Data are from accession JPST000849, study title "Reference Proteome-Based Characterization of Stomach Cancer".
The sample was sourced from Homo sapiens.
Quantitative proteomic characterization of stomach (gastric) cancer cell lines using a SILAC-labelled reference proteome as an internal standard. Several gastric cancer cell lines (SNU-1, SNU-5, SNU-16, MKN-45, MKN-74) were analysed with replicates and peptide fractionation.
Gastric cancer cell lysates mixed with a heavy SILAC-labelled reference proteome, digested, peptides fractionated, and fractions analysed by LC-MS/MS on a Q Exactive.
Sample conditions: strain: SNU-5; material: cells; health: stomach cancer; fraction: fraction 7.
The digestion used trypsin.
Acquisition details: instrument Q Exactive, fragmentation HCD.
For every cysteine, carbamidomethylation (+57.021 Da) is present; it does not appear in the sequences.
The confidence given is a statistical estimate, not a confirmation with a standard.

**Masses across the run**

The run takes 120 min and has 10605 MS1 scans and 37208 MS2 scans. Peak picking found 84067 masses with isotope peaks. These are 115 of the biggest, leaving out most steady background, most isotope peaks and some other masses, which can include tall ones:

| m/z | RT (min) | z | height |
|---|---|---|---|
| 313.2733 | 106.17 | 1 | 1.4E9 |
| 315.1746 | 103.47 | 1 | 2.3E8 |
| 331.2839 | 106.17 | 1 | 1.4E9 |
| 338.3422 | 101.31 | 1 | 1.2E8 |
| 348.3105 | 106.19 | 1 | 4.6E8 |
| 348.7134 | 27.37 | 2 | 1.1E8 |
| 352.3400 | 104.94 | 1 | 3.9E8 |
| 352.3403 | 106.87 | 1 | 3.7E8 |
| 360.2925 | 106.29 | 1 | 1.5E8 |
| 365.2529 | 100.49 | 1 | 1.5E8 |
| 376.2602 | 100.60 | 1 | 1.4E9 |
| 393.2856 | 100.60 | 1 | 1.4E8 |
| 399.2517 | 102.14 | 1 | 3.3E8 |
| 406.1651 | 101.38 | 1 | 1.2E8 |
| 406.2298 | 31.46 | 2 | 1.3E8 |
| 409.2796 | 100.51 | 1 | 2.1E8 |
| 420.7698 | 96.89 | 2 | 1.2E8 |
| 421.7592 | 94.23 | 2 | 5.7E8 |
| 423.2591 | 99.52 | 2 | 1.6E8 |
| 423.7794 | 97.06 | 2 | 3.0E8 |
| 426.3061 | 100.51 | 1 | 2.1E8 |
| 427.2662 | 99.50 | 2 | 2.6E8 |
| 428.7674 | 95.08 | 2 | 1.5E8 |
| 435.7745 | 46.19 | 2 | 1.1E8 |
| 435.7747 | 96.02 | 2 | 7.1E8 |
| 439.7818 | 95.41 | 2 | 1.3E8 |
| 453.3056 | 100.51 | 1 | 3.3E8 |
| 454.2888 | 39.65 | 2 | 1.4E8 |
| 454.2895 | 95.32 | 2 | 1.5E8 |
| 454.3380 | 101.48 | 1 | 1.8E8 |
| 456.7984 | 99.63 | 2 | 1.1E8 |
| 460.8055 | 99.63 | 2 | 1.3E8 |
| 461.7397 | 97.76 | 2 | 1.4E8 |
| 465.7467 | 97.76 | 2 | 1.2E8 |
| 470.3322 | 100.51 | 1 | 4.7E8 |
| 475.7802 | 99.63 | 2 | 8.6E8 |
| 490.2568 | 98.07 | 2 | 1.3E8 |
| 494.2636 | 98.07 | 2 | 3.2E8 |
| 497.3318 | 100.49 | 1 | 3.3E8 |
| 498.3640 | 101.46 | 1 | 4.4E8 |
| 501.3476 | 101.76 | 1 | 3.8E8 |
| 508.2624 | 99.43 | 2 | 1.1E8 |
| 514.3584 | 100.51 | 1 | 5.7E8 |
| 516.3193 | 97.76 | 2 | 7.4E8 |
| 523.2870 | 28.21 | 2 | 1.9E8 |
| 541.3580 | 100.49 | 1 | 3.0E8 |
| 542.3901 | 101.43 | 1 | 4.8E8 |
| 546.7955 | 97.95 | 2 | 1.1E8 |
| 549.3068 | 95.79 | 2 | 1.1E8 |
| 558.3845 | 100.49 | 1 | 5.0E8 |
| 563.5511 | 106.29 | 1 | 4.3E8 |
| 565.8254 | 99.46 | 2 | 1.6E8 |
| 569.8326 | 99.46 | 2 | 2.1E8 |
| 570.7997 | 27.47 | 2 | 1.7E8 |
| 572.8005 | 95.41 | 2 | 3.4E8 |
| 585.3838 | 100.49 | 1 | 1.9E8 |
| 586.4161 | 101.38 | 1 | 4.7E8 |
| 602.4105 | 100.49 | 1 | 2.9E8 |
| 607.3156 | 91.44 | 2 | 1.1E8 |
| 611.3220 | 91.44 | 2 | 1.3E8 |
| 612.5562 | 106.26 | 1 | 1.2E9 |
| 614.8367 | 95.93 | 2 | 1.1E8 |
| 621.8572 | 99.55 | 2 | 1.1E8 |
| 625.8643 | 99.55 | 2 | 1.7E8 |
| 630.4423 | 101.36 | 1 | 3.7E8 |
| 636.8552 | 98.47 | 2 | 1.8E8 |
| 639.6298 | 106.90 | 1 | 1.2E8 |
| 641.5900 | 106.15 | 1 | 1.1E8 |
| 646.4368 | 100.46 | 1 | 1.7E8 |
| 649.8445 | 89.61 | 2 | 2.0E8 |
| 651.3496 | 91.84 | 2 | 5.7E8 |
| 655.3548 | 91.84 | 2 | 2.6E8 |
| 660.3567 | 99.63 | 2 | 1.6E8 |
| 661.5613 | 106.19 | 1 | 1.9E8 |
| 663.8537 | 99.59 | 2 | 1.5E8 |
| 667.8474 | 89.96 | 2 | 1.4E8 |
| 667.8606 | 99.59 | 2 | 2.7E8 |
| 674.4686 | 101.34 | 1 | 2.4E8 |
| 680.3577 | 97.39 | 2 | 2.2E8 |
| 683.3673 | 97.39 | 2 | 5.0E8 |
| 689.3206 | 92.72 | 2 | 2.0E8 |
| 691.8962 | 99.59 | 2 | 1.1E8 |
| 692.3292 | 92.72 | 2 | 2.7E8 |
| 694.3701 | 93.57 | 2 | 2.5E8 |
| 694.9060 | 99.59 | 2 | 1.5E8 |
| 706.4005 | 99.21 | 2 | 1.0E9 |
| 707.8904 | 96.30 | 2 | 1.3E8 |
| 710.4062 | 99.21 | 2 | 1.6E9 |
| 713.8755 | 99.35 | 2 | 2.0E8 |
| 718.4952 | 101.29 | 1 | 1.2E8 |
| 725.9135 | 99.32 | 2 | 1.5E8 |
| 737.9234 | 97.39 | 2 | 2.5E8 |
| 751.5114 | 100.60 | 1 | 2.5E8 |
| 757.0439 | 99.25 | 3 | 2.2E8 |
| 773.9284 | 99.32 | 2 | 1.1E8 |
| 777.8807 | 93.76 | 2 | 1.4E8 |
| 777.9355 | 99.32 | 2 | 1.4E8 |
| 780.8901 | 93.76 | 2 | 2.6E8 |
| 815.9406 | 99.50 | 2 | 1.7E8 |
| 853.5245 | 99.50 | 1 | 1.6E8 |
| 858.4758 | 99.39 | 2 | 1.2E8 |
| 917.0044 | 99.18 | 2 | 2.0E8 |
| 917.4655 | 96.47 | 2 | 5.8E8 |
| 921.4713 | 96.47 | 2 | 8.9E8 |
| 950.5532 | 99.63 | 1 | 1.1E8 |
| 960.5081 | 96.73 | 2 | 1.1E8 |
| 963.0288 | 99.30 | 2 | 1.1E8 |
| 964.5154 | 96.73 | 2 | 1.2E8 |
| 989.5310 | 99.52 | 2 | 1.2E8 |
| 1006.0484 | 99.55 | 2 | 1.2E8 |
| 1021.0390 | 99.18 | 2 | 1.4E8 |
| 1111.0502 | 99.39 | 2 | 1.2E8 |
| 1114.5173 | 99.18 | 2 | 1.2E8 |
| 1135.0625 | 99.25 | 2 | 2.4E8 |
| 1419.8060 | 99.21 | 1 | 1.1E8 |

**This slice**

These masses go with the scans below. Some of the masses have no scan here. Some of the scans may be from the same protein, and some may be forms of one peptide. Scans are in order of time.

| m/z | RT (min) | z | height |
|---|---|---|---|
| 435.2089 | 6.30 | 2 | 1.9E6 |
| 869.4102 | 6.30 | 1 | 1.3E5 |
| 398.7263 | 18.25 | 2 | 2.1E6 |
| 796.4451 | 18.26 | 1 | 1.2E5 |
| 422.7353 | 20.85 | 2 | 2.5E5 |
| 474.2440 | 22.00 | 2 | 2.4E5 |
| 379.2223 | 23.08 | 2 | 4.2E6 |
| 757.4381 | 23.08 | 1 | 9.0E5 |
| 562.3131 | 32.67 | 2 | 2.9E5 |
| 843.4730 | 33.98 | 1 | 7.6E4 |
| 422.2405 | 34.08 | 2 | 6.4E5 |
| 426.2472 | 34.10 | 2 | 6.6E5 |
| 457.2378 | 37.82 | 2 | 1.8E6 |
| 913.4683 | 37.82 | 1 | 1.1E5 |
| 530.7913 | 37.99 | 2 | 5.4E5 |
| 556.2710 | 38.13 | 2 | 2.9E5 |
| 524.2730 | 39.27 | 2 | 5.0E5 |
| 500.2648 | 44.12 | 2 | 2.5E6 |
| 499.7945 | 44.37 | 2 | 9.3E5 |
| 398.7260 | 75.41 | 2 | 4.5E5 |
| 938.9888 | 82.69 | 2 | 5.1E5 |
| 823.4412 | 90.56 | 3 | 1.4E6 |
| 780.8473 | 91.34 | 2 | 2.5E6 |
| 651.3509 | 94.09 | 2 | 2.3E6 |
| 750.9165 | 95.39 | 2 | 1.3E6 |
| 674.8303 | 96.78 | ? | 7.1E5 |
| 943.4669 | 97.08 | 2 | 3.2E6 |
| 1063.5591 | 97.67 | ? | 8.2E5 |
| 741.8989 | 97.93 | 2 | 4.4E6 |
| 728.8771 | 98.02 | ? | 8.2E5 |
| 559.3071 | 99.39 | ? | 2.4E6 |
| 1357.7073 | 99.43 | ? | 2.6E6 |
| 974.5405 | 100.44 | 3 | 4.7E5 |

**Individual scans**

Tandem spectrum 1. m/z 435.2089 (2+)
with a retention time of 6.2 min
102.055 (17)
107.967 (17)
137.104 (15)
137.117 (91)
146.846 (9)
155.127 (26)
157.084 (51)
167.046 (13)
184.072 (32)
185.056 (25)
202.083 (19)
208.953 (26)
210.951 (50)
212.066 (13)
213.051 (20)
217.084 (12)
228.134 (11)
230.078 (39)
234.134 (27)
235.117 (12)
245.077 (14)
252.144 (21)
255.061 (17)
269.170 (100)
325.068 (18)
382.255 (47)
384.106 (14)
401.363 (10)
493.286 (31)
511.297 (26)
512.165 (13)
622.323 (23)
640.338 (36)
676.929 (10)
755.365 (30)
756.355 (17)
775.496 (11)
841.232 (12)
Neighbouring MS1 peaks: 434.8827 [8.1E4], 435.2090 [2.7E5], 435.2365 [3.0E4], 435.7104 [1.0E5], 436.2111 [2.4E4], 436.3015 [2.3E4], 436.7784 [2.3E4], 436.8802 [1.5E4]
Likeliest peptide: NDEELNK(+8)
Confidence: 99%
Source protein: Histone H2AX (H2AX, P16104) (or a close relative)
Ion assignments: imm E at 102.06, y1-H2O at 137.12, y1 at 155.13, a2 at 202.08, b2-H2O at 212.07, b2-NH3 at 213.05, internal DE-CO at 217.08, internal LN at 228.13, b2 at 230.08, internal DE at 245.08, y2-NH3 at 252.14, y2 at 269.17, y3 at 382.26, y4-H2O at 493.29, y4 at 511.30, y5-H2O at 622.32, y5 at 640.34, y6 at 755.37

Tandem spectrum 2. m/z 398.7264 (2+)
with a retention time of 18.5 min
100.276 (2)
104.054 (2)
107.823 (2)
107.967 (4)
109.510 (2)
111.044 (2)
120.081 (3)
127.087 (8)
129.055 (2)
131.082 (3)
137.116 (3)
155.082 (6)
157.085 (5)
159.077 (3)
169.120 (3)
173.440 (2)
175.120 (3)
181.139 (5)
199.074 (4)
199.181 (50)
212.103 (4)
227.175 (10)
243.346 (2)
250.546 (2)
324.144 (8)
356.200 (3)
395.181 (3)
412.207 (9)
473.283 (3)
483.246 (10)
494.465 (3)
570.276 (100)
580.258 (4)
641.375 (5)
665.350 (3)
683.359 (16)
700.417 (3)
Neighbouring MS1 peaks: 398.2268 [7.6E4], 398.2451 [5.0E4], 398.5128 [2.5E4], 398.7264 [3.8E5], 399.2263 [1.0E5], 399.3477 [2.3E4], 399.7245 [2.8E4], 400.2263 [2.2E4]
Likeliest peptide: LLSAACR(+6)
Confidence: 99%
Source protein: Fatty acid synthase (FASN, P49327) (or a close relative)
Ion assignments: internal SA-CO at 131.08, internal SA at 159.08, y1 at 181.14, a2 at 199.18, b2 at 227.18, y2-NH3 at 324.14, y3-NH3 at 395.18, y3 at 412.21, y4 at 483.25, y5 at 570.28, y6-H2O at 665.35, y6 at 683.36

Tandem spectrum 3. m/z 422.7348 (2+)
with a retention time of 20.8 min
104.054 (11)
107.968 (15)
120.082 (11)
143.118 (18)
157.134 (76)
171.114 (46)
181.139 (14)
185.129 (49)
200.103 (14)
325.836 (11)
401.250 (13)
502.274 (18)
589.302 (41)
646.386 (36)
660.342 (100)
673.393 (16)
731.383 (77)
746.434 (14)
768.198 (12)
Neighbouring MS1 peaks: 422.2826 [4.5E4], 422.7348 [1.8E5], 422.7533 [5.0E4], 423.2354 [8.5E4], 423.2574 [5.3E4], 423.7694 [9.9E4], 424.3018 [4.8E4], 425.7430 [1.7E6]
Likeliest peptide: IAASSSFR(+6)
Confidence: 99%
Source protein: Endophilin-A2 (SH3GL1, Q99961)
Ion assignments: imm F at 120.08, a2 at 157.13, y1 at 181.14, b2 at 185.13, y4 at 502.27, y5 at 589.30, y6 at 660.34, y7 at 731.38

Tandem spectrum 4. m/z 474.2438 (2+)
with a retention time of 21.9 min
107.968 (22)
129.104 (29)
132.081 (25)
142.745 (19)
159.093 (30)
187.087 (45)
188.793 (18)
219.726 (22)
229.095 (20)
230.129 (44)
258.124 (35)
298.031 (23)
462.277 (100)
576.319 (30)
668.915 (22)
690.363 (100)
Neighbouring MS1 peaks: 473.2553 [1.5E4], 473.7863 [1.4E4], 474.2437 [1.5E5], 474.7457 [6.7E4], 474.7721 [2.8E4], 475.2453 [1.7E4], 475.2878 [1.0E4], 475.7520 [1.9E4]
Likeliest peptide: AWNNPSPR(+6)
Confidence: 80%
Source protein: Ribosomal biogenesis protein LAS1L (LAS1L, Q9Y4W2), if the peptide is right
Ion assignments: imm W at 159.09, internal NN at 229.10, a2 at 230.13, b2 at 258.12, y4 at 462.28, y5 at 576.32, y6 at 690.36

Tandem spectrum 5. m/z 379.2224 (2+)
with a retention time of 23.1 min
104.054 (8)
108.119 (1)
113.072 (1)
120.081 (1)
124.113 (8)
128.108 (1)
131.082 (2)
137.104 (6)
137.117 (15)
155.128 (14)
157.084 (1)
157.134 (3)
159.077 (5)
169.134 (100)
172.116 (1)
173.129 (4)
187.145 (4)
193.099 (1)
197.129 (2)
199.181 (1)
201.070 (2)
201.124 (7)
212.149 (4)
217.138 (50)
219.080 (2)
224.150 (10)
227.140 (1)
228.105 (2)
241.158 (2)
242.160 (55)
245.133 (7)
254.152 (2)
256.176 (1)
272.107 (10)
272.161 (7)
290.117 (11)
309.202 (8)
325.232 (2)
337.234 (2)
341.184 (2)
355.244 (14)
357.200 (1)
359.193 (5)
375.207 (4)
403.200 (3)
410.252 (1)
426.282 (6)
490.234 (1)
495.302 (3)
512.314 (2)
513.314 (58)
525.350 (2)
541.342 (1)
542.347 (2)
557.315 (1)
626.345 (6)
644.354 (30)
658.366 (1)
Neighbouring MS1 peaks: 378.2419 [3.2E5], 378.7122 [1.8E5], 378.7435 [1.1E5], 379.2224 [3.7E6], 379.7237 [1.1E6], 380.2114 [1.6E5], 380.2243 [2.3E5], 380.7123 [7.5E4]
Likeliest peptide: LMSAISK(+8)
Confidence: 99%
Source protein: Fatty acid synthase (FASN, P49327)
Ion assignments: imm M at 104.05, internal SA-CO at 131.08, y1-H2O at 137.12, y1 at 155.13, internal SA at 159.08, internal IS-CO at 173.13, internal MS-H2O at 201.07, internal IS at 201.12, a2 at 217.14, internal MS at 219.08, y2-H2O at 224.15, y2 at 242.16, b2 at 245.13, internal SAI-H2O at 254.15, internal MSA-H2O at 272.11, internal SAI at 272.16, internal MSA at 290.12, y3-H2O at 337.23, y3 at 355.24, internal SAIS at 359.19, a4 at 375.21, b4 at 403.20, y4 at 426.28, y5-H2O at 495.30, y5 at 513.31, y6-H2O at 626.35, y6 at 644.35

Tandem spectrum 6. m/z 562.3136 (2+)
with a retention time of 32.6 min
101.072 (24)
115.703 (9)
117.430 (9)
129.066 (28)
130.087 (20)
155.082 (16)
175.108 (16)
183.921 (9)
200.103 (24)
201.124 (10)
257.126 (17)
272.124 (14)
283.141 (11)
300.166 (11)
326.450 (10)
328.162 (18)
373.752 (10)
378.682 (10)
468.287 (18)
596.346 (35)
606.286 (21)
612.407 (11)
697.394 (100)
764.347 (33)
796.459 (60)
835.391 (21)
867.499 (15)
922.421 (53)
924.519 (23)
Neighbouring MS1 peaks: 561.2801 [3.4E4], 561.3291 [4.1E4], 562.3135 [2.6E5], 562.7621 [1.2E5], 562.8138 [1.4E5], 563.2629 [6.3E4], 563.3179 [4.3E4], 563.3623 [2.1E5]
Likeliest peptide: GAAGAVTQSLSR(+6)
Confidence: 99%
Source protein: Transcription initiation factor TFIID subunit 4 (TAF4, O00268)
Ion assignments: a2 at 101.07, b2 at 129.07, b3 at 200.10, internal VT at 201.12, b4 at 257.13, a5 at 300.17, b5 at 328.16, y4 at 468.29, y5 at 596.35, y6 at 697.39, y7 at 796.46, y8 at 867.50, y9 at 924.52

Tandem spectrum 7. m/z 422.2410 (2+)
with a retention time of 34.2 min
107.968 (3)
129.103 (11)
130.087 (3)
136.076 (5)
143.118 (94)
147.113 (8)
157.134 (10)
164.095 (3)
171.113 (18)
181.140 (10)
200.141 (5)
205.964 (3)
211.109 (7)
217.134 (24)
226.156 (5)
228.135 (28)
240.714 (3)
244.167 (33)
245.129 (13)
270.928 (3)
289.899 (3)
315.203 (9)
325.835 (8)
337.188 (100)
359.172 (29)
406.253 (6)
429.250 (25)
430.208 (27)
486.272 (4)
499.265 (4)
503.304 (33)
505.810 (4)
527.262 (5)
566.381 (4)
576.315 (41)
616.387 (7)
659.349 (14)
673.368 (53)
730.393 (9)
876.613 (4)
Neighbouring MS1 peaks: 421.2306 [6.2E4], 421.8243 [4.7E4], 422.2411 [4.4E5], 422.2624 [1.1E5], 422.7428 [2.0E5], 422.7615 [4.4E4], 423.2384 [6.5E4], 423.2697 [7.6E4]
Likeliest peptide: AVPFNAPK
Confidence: 99%
Source protein: Coiled-coil domain-containing protein 124 (CCDC124, Q96CT7)
Ion assignments: y1-H2O at 129.10, y1-NH3 at 130.09, a2 at 143.12, y1 at 147.11, b2 at 171.11, internal PF-CO at 217.13, y2-H2O at 226.16, y2 at 244.17, internal PF at 245.13, y3 at 315.20, y6(2+) at 337.19, internal PFN at 359.17, y4 at 429.25, internal PFNA at 430.21, internal PFNAP at 527.26, y5 at 576.32, y6 at 673.37

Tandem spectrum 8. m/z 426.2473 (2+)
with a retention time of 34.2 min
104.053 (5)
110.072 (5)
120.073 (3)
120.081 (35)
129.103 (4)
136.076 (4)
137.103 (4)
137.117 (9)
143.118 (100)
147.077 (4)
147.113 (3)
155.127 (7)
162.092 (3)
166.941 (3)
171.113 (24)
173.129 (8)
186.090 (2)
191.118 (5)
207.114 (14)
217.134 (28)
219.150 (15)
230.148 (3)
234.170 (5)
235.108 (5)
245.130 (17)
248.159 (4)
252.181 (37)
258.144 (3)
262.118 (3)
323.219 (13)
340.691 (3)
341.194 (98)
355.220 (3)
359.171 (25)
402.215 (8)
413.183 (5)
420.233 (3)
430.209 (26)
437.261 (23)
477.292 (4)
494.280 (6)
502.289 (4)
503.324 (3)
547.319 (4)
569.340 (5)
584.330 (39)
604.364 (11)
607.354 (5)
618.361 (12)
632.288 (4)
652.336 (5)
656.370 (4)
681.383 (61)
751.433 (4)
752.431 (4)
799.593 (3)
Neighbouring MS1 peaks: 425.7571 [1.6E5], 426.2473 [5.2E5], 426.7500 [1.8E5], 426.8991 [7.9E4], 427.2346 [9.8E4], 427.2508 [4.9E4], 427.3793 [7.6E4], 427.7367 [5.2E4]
Compared with scan 7, this peptide measures about 8.01 Da heavier. Recurring here: scan 7's b2. Moved by the same mass: that scan's y1 to 155.13, y2 to 252.18, y3 to 323.22, y4 to 437.26, y5 to 584.33.
Likeliest peptide: AVPFNAPK(+8)
Confidence: 99%
Source protein: Coiled-coil domain-containing protein 124 (CCDC124, Q96CT7)
Ion assignments: imm F at 120.08, y1-H2O at 137.12, a2 at 143.12, y1 at 155.13, b2 at 171.11, internal NA at 186.09, internal PF-CO at 217.13, y2-H2O at 234.17, internal PF at 245.13, y2 at 252.18, internal FN at 262.12, y3 at 323.22, y6(2+) at 341.19, internal PFN at 359.17, y4-NH3 at 420.23, internal PFNA at 430.21, y4 at 437.26, y5 at 584.33, y6 at 681.38

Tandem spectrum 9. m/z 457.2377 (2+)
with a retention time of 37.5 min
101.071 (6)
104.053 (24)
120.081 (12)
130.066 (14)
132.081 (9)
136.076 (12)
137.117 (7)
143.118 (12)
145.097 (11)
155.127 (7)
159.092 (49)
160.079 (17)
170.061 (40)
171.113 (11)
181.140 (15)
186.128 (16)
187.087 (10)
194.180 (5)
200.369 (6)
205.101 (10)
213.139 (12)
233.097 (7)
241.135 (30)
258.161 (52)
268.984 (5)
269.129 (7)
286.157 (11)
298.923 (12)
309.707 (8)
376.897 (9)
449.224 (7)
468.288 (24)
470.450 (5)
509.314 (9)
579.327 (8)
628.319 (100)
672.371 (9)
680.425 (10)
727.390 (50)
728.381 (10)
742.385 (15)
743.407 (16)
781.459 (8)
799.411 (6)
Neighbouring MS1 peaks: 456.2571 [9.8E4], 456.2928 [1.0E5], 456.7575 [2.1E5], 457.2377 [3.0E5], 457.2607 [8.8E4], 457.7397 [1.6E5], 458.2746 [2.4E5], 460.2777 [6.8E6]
Likeliest peptide: WVCSSLR(+6)
Confidence: 99%
Source protein: Fatty acid synthase (FASN, P49327)
Ion assignments: imm W at 159.09, y1 at 181.14, a2 at 258.16, b2 at 286.16, y4 at 468.29, y5 at 628.32, y6 at 727.39

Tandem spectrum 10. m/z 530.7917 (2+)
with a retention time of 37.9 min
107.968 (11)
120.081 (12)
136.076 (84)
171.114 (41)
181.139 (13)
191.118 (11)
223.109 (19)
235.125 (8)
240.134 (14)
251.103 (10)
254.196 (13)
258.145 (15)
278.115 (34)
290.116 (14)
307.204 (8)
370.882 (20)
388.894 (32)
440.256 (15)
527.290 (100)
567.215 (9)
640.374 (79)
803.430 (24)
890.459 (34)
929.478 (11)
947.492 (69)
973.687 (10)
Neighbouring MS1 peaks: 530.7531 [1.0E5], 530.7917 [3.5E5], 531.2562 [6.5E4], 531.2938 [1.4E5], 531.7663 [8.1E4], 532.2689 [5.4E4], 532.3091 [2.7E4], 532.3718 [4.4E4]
Likeliest peptide: IGSYLSASTR(+6)
Confidence: 99%
Source protein: N-terminal kinase-like protein (SCYL1, Q96KG9)
Ion assignments: imm Y at 136.08, b2 at 171.11, y1 at 181.14, internal SY-CO at 223.11, b3-H2O at 240.13, internal SY at 251.10, b3 at 258.15, y4 at 440.26, y5 at 527.29, y6 at 640.37, y7 at 803.43, y9-H2O at 929.48, y9 at 947.49

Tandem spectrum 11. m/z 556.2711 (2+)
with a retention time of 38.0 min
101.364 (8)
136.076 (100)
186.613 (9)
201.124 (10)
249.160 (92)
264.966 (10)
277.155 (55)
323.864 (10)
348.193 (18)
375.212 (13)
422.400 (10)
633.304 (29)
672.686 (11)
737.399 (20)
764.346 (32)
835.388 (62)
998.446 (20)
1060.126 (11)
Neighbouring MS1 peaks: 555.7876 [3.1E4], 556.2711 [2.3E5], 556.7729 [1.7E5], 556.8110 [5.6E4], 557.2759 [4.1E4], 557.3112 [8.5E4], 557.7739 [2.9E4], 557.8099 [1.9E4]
Likeliest peptide: IYAMGGGSYGK(+8)
Confidence: 99%
Source protein: Gigaxonin (GAN, Q9H2C0)
Ion assignments: imm Y at 136.08, a2 at 249.16, b2 at 277.16, b3 at 348.19, y3 at 375.21, y7 at 633.30, y8 at 764.35, y9 at 835.39, y10 at 998.45

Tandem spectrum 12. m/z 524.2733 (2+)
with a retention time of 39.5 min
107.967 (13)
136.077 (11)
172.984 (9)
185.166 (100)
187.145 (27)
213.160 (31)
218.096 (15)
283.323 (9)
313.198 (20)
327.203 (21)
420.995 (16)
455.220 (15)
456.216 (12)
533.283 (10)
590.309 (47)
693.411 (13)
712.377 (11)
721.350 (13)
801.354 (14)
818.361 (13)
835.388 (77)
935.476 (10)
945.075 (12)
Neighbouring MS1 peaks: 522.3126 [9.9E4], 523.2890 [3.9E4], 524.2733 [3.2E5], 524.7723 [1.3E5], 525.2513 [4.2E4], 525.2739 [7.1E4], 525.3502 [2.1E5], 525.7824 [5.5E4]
Likeliest peptide: LVNMGGYTGK(+8)
Confidence: 99%
Source protein: Schlafen family member 11 (SLFN11, Q7Z7L1) (or a close relative)
Ion assignments: imm Y at 136.08, a2 at 185.17, b2 at 213.16, y3 at 313.20, b3 at 327.20, y5 at 533.28, y6 at 590.31, y7 at 721.35, y8-NH3 at 818.36, y8 at 835.39

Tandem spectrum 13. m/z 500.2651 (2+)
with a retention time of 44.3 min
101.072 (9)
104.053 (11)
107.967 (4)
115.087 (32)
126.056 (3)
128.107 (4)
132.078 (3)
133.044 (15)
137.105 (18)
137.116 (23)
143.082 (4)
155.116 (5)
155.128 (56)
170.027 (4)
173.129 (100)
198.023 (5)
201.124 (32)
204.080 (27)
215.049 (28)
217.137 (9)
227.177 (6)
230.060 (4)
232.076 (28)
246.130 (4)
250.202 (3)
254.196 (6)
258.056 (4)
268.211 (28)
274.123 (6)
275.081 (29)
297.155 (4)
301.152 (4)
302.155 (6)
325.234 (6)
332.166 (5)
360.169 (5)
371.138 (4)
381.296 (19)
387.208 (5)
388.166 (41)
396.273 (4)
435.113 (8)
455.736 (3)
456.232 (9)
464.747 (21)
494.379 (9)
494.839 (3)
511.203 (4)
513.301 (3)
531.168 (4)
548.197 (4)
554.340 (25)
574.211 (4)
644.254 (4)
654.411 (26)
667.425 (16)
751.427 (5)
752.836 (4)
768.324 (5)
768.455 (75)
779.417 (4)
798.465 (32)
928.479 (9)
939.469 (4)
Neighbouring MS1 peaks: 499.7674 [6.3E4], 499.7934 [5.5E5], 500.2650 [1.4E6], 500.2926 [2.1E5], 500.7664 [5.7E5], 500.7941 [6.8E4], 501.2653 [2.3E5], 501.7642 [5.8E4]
Likeliest peptide: ACNCLLLK(+8)
Confidence: 99%
Source protein: Gamma-enolase (ENO2, P09104) (or a close relative)
Ion assignments: imm C(cam) at 133.04, y1-H2O at 137.12, y1 at 155.13, a2 at 204.08, b2 at 232.08, y2-H2O at 250.20, y2 at 268.21, y3 at 381.30, internal CLL at 387.21, internal NCL at 388.17, internal CNC at 435.11, y7-NH3(2+) at 456.23, y7(2+) at 464.75, y4 at 494.38, internal CNCL at 548.20, y5 at 654.41, y6-NH3 at 751.43, y6 at 768.46, y7 at 928.48

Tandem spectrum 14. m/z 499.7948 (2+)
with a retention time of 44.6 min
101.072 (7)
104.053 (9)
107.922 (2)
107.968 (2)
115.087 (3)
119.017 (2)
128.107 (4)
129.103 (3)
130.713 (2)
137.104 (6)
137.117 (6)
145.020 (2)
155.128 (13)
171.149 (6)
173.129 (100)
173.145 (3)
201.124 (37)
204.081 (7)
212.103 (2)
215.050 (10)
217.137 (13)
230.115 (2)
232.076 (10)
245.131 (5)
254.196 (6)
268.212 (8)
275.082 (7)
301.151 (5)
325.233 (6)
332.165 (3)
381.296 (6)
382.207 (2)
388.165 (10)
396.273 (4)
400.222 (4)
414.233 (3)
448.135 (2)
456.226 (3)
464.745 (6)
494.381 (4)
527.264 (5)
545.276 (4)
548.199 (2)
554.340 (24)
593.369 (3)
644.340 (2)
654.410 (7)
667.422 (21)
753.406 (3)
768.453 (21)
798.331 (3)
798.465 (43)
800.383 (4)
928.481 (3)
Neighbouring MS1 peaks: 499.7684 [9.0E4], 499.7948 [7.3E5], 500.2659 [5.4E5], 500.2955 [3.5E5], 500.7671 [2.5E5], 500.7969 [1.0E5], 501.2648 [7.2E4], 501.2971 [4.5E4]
Likeliest peptide: TVMLGTAAVK(+8)
Confidence: 99%
Source protein: Ras-related protein Rab-25 (RAB25, P57735)
Ion assignments: imm M at 104.05, y1-H2O at 137.12, y1 at 155.13, a2 at 173.13, b2 at 201.12, internal GTA-H2O at 212.10, internal ML-CO at 217.14, internal GTA at 230.12, internal ML at 245.13, y2 at 254.20, internal GTAA at 301.15, y3 at 325.23, b3 at 332.17, y4 at 396.27, y6 at 554.34, y7 at 667.42, y8 at 798.47

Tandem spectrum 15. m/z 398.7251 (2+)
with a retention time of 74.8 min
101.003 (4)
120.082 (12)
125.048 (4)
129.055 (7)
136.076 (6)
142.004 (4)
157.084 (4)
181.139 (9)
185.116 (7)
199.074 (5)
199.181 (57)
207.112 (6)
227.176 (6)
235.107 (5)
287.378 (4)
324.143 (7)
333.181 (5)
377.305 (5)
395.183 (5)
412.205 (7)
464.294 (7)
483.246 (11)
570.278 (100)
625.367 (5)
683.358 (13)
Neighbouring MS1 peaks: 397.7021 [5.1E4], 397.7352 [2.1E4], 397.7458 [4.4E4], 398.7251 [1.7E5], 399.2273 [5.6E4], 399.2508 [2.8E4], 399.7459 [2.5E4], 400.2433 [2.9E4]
The same precursor as scan 2, but 56 min later. Shared peaks include that scan's b2, y1, y3, y4, y5 and y6.
Likeliest peptide: LLSAACR(+6)
Confidence: 99%
Source protein: Fatty acid synthase (FASN, P49327) (or a close relative)
Ion assignments: y1 at 181.14, a2 at 199.18, b2 at 227.18, y2-NH3 at 324.14, y6-H2O(2+) at 333.18, y3-NH3 at 395.18, y3 at 412.21, y4 at 483.25, y5 at 570.28, y6 at 683.36

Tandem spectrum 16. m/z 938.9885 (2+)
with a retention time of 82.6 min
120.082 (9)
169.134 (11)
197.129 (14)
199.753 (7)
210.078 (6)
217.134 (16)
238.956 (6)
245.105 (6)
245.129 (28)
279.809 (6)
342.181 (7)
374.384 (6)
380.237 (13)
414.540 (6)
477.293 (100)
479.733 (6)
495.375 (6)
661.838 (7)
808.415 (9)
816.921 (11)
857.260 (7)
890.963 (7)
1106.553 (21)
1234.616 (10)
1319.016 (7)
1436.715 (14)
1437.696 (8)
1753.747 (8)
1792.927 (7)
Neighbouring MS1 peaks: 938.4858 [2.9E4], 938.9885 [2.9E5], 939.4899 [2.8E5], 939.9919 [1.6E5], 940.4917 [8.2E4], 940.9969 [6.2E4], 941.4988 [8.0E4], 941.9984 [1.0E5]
Likeliest peptide: PFPVTTQGSQQTQPPQK(+8)
Confidence: 90%
Source protein: Poly(A) polymerase alpha (PAPOLA, P51003)
Ion assignments: imm F at 120.08, internal PV-CO at 169.13, internal PV at 197.13, a2 at 217.13, b2 at 245.13, b3 at 342.18, y3 at 380.24, y4 at 477.29, y15-NH3(2+) at 808.42, y15(2+) at 816.92, y10 at 1106.55, y11 at 1234.62, y13 at 1436.72

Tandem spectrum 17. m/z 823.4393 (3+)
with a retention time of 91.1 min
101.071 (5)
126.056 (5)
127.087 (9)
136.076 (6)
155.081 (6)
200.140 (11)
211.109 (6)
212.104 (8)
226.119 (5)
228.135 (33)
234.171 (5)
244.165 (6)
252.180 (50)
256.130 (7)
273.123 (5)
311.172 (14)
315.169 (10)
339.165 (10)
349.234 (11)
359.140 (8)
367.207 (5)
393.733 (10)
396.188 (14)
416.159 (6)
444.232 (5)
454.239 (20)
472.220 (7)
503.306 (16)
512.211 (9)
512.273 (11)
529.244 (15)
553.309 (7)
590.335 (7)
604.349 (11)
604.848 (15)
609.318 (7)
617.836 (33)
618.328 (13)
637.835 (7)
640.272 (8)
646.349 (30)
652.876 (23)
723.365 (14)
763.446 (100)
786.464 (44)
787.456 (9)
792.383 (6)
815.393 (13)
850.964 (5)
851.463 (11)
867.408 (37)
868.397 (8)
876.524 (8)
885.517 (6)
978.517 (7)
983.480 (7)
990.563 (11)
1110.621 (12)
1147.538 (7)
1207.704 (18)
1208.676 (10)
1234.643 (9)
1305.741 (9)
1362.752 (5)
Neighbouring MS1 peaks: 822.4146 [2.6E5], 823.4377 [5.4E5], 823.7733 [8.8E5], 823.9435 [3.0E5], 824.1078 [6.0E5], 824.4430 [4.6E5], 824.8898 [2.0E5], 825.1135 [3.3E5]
Likeliest peptide: NLSPTPASPNQGPPPQVPVSPGPPK(+8)
Confidence: 99%
Source protein: Endoplasmic reticulum junction formation protein lunapark (LNPK, Q9C0E8)
Ion assignments: imm Q at 101.07, a2 at 200.14, b2-NH3 at 211.11, b2 at 228.14, y2-H2O at 234.17, y2 at 252.18, internal PAS at 256.13, b3 at 315.17, internal SPGP at 339.17, y3 at 349.23, y8(2+) at 393.73, y5 at 503.31, y6 at 590.34, y12(2+) at 604.35, y12(2+) M+1 at 604.85, y13(2+) at 652.88, y8 at 786.46, y17(2+) at 850.96, y9 at 885.52, y20(2+) at 978.52, y11 at 1110.62, b12-NH3 at 1147.54, y12 at 1207.70

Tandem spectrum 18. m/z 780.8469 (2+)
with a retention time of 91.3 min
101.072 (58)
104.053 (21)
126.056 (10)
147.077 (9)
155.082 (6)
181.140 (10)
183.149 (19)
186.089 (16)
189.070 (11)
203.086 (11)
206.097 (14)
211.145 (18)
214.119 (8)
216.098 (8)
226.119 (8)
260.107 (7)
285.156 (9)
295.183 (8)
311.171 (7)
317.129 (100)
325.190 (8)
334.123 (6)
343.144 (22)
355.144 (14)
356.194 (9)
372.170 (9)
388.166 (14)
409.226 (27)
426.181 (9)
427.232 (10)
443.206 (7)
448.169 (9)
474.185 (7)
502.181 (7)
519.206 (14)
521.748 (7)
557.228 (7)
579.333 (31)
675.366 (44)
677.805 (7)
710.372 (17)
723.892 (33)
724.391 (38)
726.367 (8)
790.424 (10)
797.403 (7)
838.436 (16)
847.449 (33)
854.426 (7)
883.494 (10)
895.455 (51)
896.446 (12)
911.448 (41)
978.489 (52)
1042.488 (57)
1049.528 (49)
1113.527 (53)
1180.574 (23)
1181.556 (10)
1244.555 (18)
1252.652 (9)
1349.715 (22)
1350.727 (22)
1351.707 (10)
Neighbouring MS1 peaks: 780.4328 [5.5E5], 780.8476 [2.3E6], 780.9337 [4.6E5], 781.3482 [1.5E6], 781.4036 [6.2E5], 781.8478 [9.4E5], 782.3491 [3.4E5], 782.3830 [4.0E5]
Likeliest peptide: MGQMAMGGAM(ox)GINNR(+6)
Confidence: 90%
Lower-ranked matches: MGQMAM(ox)GGAMGINNR(+6), probability 10%
Same sequence; the site is what is uncertain.
Source protein: Non-POU domain-containing octamer-binding protein (NONO, Q15233)
Ion assignments, taking the likeliest candidate: imm Q at 101.07, imm M at 104.05, y1 at 181.14, internal GGA at 186.09, b2 at 189.07, internal AMG at 260.11, internal GIN at 285.16, y2 at 295.18, b3 at 317.13, internal GQMA at 388.17, y3 at 409.23, b4 at 448.17, b5-NH3 at 502.18, b5 at 519.21, y10(2+) at 521.75, y5 at 579.33, y6 at 726.37, y8-CH4SO at 790.42, y7 at 797.40, y9-CH4SO at 847.45, y8 at 854.43, y9 at 911.45, y10-CH4SO at 978.49, y10 at 1042.49, y11-CH4SO at 1049.53, y11 at 1113.53, y12-CH4SO at 1180.57, y12 at 1244.56

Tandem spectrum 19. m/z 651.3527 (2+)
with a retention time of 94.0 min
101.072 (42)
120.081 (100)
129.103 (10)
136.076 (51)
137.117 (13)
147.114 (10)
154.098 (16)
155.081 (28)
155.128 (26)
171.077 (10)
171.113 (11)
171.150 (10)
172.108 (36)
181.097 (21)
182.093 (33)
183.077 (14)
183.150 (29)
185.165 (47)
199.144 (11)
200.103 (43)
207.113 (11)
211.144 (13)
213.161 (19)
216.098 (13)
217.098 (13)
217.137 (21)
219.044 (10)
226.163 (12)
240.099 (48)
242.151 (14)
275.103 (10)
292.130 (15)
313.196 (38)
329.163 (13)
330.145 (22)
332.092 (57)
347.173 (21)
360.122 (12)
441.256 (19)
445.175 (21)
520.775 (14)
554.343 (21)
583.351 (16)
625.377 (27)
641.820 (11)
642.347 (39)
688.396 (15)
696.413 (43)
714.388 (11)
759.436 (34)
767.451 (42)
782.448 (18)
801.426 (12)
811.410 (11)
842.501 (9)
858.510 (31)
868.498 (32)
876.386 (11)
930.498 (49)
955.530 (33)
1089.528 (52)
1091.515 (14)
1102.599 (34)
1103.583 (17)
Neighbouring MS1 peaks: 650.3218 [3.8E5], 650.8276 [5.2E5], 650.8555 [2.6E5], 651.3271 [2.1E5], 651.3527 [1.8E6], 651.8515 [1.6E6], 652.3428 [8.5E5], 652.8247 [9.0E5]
Likeliest peptide: QAFSTAAALQSAK(+8)
Confidence: 99%
Source protein: TBC1 domain family member 4 (TBC1D4, O60343)
Ion assignments: a1 at 101.07, imm F at 120.08, y1-H2O at 137.12, y1 at 155.13, a2 at 172.11, b2-H2O at 182.09, b2-NH3 at 183.08, b2 at 200.10, internal QS at 216.10, y2 at 226.16, internal LQ at 242.15, y3 at 313.20, b3-H2O at 329.16, b3-NH3 at 330.15, b3 at 347.17, y4 at 441.26, y5 at 554.34, y6 at 625.38, precursor-H2O(2+) at 642.35, y7 at 696.41, y8 at 767.45, y9 at 868.50, y10 at 955.53, y11 at 1102.60

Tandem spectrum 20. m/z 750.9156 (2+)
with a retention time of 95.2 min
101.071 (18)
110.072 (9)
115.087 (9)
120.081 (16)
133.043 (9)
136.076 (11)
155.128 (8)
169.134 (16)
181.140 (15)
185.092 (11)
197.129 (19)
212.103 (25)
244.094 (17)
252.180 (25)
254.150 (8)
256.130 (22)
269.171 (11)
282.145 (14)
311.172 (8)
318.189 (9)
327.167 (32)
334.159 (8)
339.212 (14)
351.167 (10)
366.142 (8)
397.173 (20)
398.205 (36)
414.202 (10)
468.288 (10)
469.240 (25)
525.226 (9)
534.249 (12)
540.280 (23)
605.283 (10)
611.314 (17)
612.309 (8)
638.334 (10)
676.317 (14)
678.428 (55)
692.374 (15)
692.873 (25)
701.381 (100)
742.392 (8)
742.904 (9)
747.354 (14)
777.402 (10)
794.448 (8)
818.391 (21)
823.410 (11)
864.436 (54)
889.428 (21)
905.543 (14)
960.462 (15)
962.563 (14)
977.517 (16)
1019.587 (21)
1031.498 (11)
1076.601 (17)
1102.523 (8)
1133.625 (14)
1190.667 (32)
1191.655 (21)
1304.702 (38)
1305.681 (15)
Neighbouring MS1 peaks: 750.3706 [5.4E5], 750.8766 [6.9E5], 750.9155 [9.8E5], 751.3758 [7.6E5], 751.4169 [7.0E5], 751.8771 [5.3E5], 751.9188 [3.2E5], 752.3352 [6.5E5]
Likeliest peptide: VPNGGGGGGGLPISTVR(+6)
Confidence: 99%
Source protein: Cyclin-dependent kinase 4 (CDK4, P11802)
Ion assignments: a2 at 169.13, y1 at 181.14, b2 at 197.13, b3 at 311.17, b4-NH3 at 351.17, y4 at 468.29, y6 at 678.43, y16-H2O(2+) at 692.37, y16-NH3(2+) at 692.87, y16(2+) at 701.38, precursor-NH3(2+) at 742.39, b11 at 823.41, y9 at 905.54, y10 at 962.56, y11 at 1019.59, y12 at 1076.60, y13 at 1133.63, y14 at 1190.67, y15 at 1304.70

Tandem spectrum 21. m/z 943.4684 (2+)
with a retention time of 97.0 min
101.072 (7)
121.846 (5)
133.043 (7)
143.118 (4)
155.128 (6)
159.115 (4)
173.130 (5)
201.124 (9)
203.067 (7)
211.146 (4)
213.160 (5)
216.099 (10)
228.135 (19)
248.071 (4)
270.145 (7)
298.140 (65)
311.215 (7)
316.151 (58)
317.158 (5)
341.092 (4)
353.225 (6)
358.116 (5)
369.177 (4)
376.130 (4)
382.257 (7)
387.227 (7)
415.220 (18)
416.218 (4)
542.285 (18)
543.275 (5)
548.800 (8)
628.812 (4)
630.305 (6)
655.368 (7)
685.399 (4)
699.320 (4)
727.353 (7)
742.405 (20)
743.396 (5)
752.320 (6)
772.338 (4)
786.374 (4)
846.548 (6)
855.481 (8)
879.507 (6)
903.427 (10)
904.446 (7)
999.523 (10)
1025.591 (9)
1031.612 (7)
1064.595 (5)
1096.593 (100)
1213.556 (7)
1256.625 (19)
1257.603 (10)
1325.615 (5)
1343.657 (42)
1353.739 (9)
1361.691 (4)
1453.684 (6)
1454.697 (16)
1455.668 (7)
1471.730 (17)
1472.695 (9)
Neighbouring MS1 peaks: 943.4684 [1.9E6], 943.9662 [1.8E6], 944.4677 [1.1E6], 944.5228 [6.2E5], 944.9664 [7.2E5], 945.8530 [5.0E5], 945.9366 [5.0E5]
Likeliest peptide: DSLVQSCPGSLSLCAGVK(+8)
Confidence: 99%
Source protein: Serine/arginine repetitive matrix protein 2 (SRRM2, Q9UQ35)
Ion assignments: imm Q at 101.07, imm C(cam) at 133.04, y1 at 155.13, internal SL-CO at 173.13, internal SL at 201.12, b2 at 203.07, internal LV at 213.16, internal QS at 216.10, internal VQ at 228.14, internal SC at 248.07, b3-H2O at 298.14, y3 at 311.22, b3 at 316.15, internal QSC-H2O at 358.12, internal QSC at 376.13, y4 at 382.26, a4 at 387.23, b4 at 415.22, y5 at 542.29, b5 at 543.28, y11(2+) at 548.80, y12(2+) at 628.81, b6 at 630.31, y6 at 655.37, y14-H2O(2+) at 727.35, y7 at 742.41, b7-H2O at 772.34, y8 at 855.48, y10 at 999.52, y11 at 1096.59, b12-H2O at 1213.56, y12 at 1256.63, y13 at 1343.66, y14-H2O at 1453.68, y14-NH3 at 1454.70, y14 at 1471.73

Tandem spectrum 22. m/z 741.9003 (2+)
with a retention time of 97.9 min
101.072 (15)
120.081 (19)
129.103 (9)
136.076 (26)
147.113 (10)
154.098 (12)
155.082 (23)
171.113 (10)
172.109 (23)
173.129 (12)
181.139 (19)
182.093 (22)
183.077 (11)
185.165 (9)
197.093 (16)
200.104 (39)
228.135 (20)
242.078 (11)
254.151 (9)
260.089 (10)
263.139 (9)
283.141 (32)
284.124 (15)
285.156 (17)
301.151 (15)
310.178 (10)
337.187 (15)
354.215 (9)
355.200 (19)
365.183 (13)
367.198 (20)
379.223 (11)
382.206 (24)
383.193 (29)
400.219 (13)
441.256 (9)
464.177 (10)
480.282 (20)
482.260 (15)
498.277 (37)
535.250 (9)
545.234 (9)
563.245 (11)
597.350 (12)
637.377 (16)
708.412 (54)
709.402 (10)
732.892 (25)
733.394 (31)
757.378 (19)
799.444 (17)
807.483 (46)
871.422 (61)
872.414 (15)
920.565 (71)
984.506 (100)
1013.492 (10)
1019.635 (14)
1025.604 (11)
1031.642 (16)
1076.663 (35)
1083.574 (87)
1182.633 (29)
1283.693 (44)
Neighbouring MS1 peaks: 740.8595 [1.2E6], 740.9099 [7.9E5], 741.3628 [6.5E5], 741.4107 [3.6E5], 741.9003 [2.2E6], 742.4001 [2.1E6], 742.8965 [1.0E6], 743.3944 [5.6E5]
Likeliest peptide: QATVVLNCVGPYR(+6)
Confidence: 90%
Source protein: Saccharopine dehydrogenase-like oxidoreductase (SCCPDH, Q8NBX0)
Ion assignments: a1 at 101.07, imm Y at 136.08, internal GP at 155.08, a2 at 172.11, y1 at 181.14, b2-H2O at 182.09, b2-NH3 at 183.08, b2 at 200.10, internal LN at 228.14, internal VGP at 254.15, b3-H2O at 283.14, b3-NH3 at 284.12, b3 at 301.15, b4-H2O at 382.21, b4-NH3 at 383.19, b4 at 400.22, y3 at 441.26, b5-NH3 at 482.26, y4 at 498.28, y5 at 597.35, b7-H2O at 708.41, precursor-H2O(2+) at 732.89, precursor-H2O(2+) M+1 at 733.39, y6 at 757.38, y7 at 871.42, y8 at 984.51, y9 at 1083.57, y10 at 1182.63, y11 at 1283.69

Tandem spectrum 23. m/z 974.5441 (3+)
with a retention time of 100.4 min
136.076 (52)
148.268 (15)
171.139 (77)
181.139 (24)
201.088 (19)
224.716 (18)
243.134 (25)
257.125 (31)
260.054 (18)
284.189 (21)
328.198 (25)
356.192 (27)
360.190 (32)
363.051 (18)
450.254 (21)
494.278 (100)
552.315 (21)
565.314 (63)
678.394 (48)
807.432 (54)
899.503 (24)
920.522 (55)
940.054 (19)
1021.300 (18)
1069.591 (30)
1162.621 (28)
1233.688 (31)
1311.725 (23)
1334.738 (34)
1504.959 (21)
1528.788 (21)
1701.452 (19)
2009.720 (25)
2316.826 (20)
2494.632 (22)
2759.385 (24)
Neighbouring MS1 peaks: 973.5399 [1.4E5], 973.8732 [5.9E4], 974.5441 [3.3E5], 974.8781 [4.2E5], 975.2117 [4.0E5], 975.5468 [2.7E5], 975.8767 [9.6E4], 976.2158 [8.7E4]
Likeliest peptide: VGAGAPVYLAAVLEYLTAEILELAGNAAR(+6)
Confidence: 90%
Source protein: Histone H2AX (H2AX, P16104) (or a close relative)
Ion assignments: imm Y at 136.08, y1 at 181.14, internal AE at 201.09, internal LE at 243.13, internal NAA at 257.13, a5 at 328.20, b5 at 356.19, internal PVY at 360.19, y5 at 494.28, b7 at 552.32, y6 at 565.31, y7 at 678.39, y8 at 807.43, b10 at 899.50, y9 at 920.52, b12 at 1069.59, y12 at 1233.69, b14 at 1311.73, y13 at 1334.74

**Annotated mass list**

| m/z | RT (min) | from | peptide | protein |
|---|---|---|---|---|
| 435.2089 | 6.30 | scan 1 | NDEELNK(+8) | H2AX (or a close relative) |
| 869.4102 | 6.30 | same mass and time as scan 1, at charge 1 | NDEELNK(+8) | H2AX (or a close relative) |
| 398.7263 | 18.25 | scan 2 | LLSAACR(+6) | FASN (or a close relative) |
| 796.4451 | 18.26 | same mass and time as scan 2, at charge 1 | LLSAACR(+6) | FASN (or a close relative) |
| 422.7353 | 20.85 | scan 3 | IAASSSFR(+6) | SH3GL1 |
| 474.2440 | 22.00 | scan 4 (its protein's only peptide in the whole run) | AWNNPSPR(+6) (uncertain) | LAS1L, if the peptide is right (rests on one peptide) |
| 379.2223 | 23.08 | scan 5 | LMSAISK(+8) | FASN |
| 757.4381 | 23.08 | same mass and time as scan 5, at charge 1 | LMSAISK(+8) | FASN |
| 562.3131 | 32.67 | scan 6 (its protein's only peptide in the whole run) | GAAGAVTQSLSR(+6) | TAF4 (rests on one peptide) |
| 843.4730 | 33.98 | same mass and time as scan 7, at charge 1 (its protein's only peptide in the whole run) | AVPFNAPK | CCDC124 (rests on one peptide) |
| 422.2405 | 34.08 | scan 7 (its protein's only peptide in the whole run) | AVPFNAPK | CCDC124 (rests on one peptide) |
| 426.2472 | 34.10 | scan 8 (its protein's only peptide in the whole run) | AVPFNAPK(+8) | CCDC124 (rests on one peptide) |
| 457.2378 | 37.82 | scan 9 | WVCSSLR(+6) | FASN |
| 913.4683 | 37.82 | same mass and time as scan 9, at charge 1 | WVCSSLR(+6) | FASN |
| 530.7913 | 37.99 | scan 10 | IGSYLSASTR(+6) | SCYL1 |
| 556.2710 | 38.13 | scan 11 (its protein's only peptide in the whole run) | IYAMGGGSYGK(+8) | GAN (rests on one peptide) |
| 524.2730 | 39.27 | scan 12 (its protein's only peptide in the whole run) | LVNMGGYTGK(+8) | SLFN11 (or a close relative) (rests on one peptide) |
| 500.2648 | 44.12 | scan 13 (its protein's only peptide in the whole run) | ACNCLLLK(+8) | ENO2 (or a close relative) (rests on one peptide) |
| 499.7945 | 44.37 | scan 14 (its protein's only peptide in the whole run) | TVMLGTAAVK(+8) | RAB25 (rests on one peptide) |
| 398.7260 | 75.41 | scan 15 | LLSAACR(+6) | FASN (or a close relative) |
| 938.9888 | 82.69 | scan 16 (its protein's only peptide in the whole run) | PFPVTTQGSQQTQPPQK(+8) | PAPOLA (rests on one peptide) |
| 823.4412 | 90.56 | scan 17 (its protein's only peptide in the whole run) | NLSPTPASPNQGPPPQVPVSPGPPK(+8) | LNPK (rests on one peptide) |
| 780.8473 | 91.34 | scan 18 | MGQMAMGGAM(ox)GINNR(+6) (site uncertain) | NONO |
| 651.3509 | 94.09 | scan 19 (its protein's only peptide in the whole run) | QAFSTAAALQSAK(+8) | TBC1D4 (rests on one peptide) |
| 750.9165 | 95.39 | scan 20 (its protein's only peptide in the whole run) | VPNGGGGGGGLPISTVR(+6) | CDK4 (rests on one peptide) |
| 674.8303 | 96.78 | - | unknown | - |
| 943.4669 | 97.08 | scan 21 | DSLVQSCPGSLSLCAGVK(+8) | SRRM2 |
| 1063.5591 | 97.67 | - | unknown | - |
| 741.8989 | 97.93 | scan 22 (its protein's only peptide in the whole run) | QATVVLNCVGPYR(+6) | SCCPDH (rests on one peptide) |
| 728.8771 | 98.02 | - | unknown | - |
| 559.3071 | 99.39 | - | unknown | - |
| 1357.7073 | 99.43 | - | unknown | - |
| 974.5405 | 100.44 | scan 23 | VGAGAPVYLAAVLEYLTAEILELAGNAAR(+6) | H2AX (or a close relative) |

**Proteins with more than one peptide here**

- Scans 1 and 23: 2 peptides of Histone H2AX (H2AX, P16104). These scans cover residues 44-72 and 90-96 of its 143 residues. Each could also come from a close relative.
- Scans 2, 5, 9 and 15: 3 peptides of Fatty acid synthase (FASN, P49327). These scans cover residues 1181-1187, 1546-1552 and 1872-1878 of its 2511 residues. 1 of the peptides could also come from a close relative.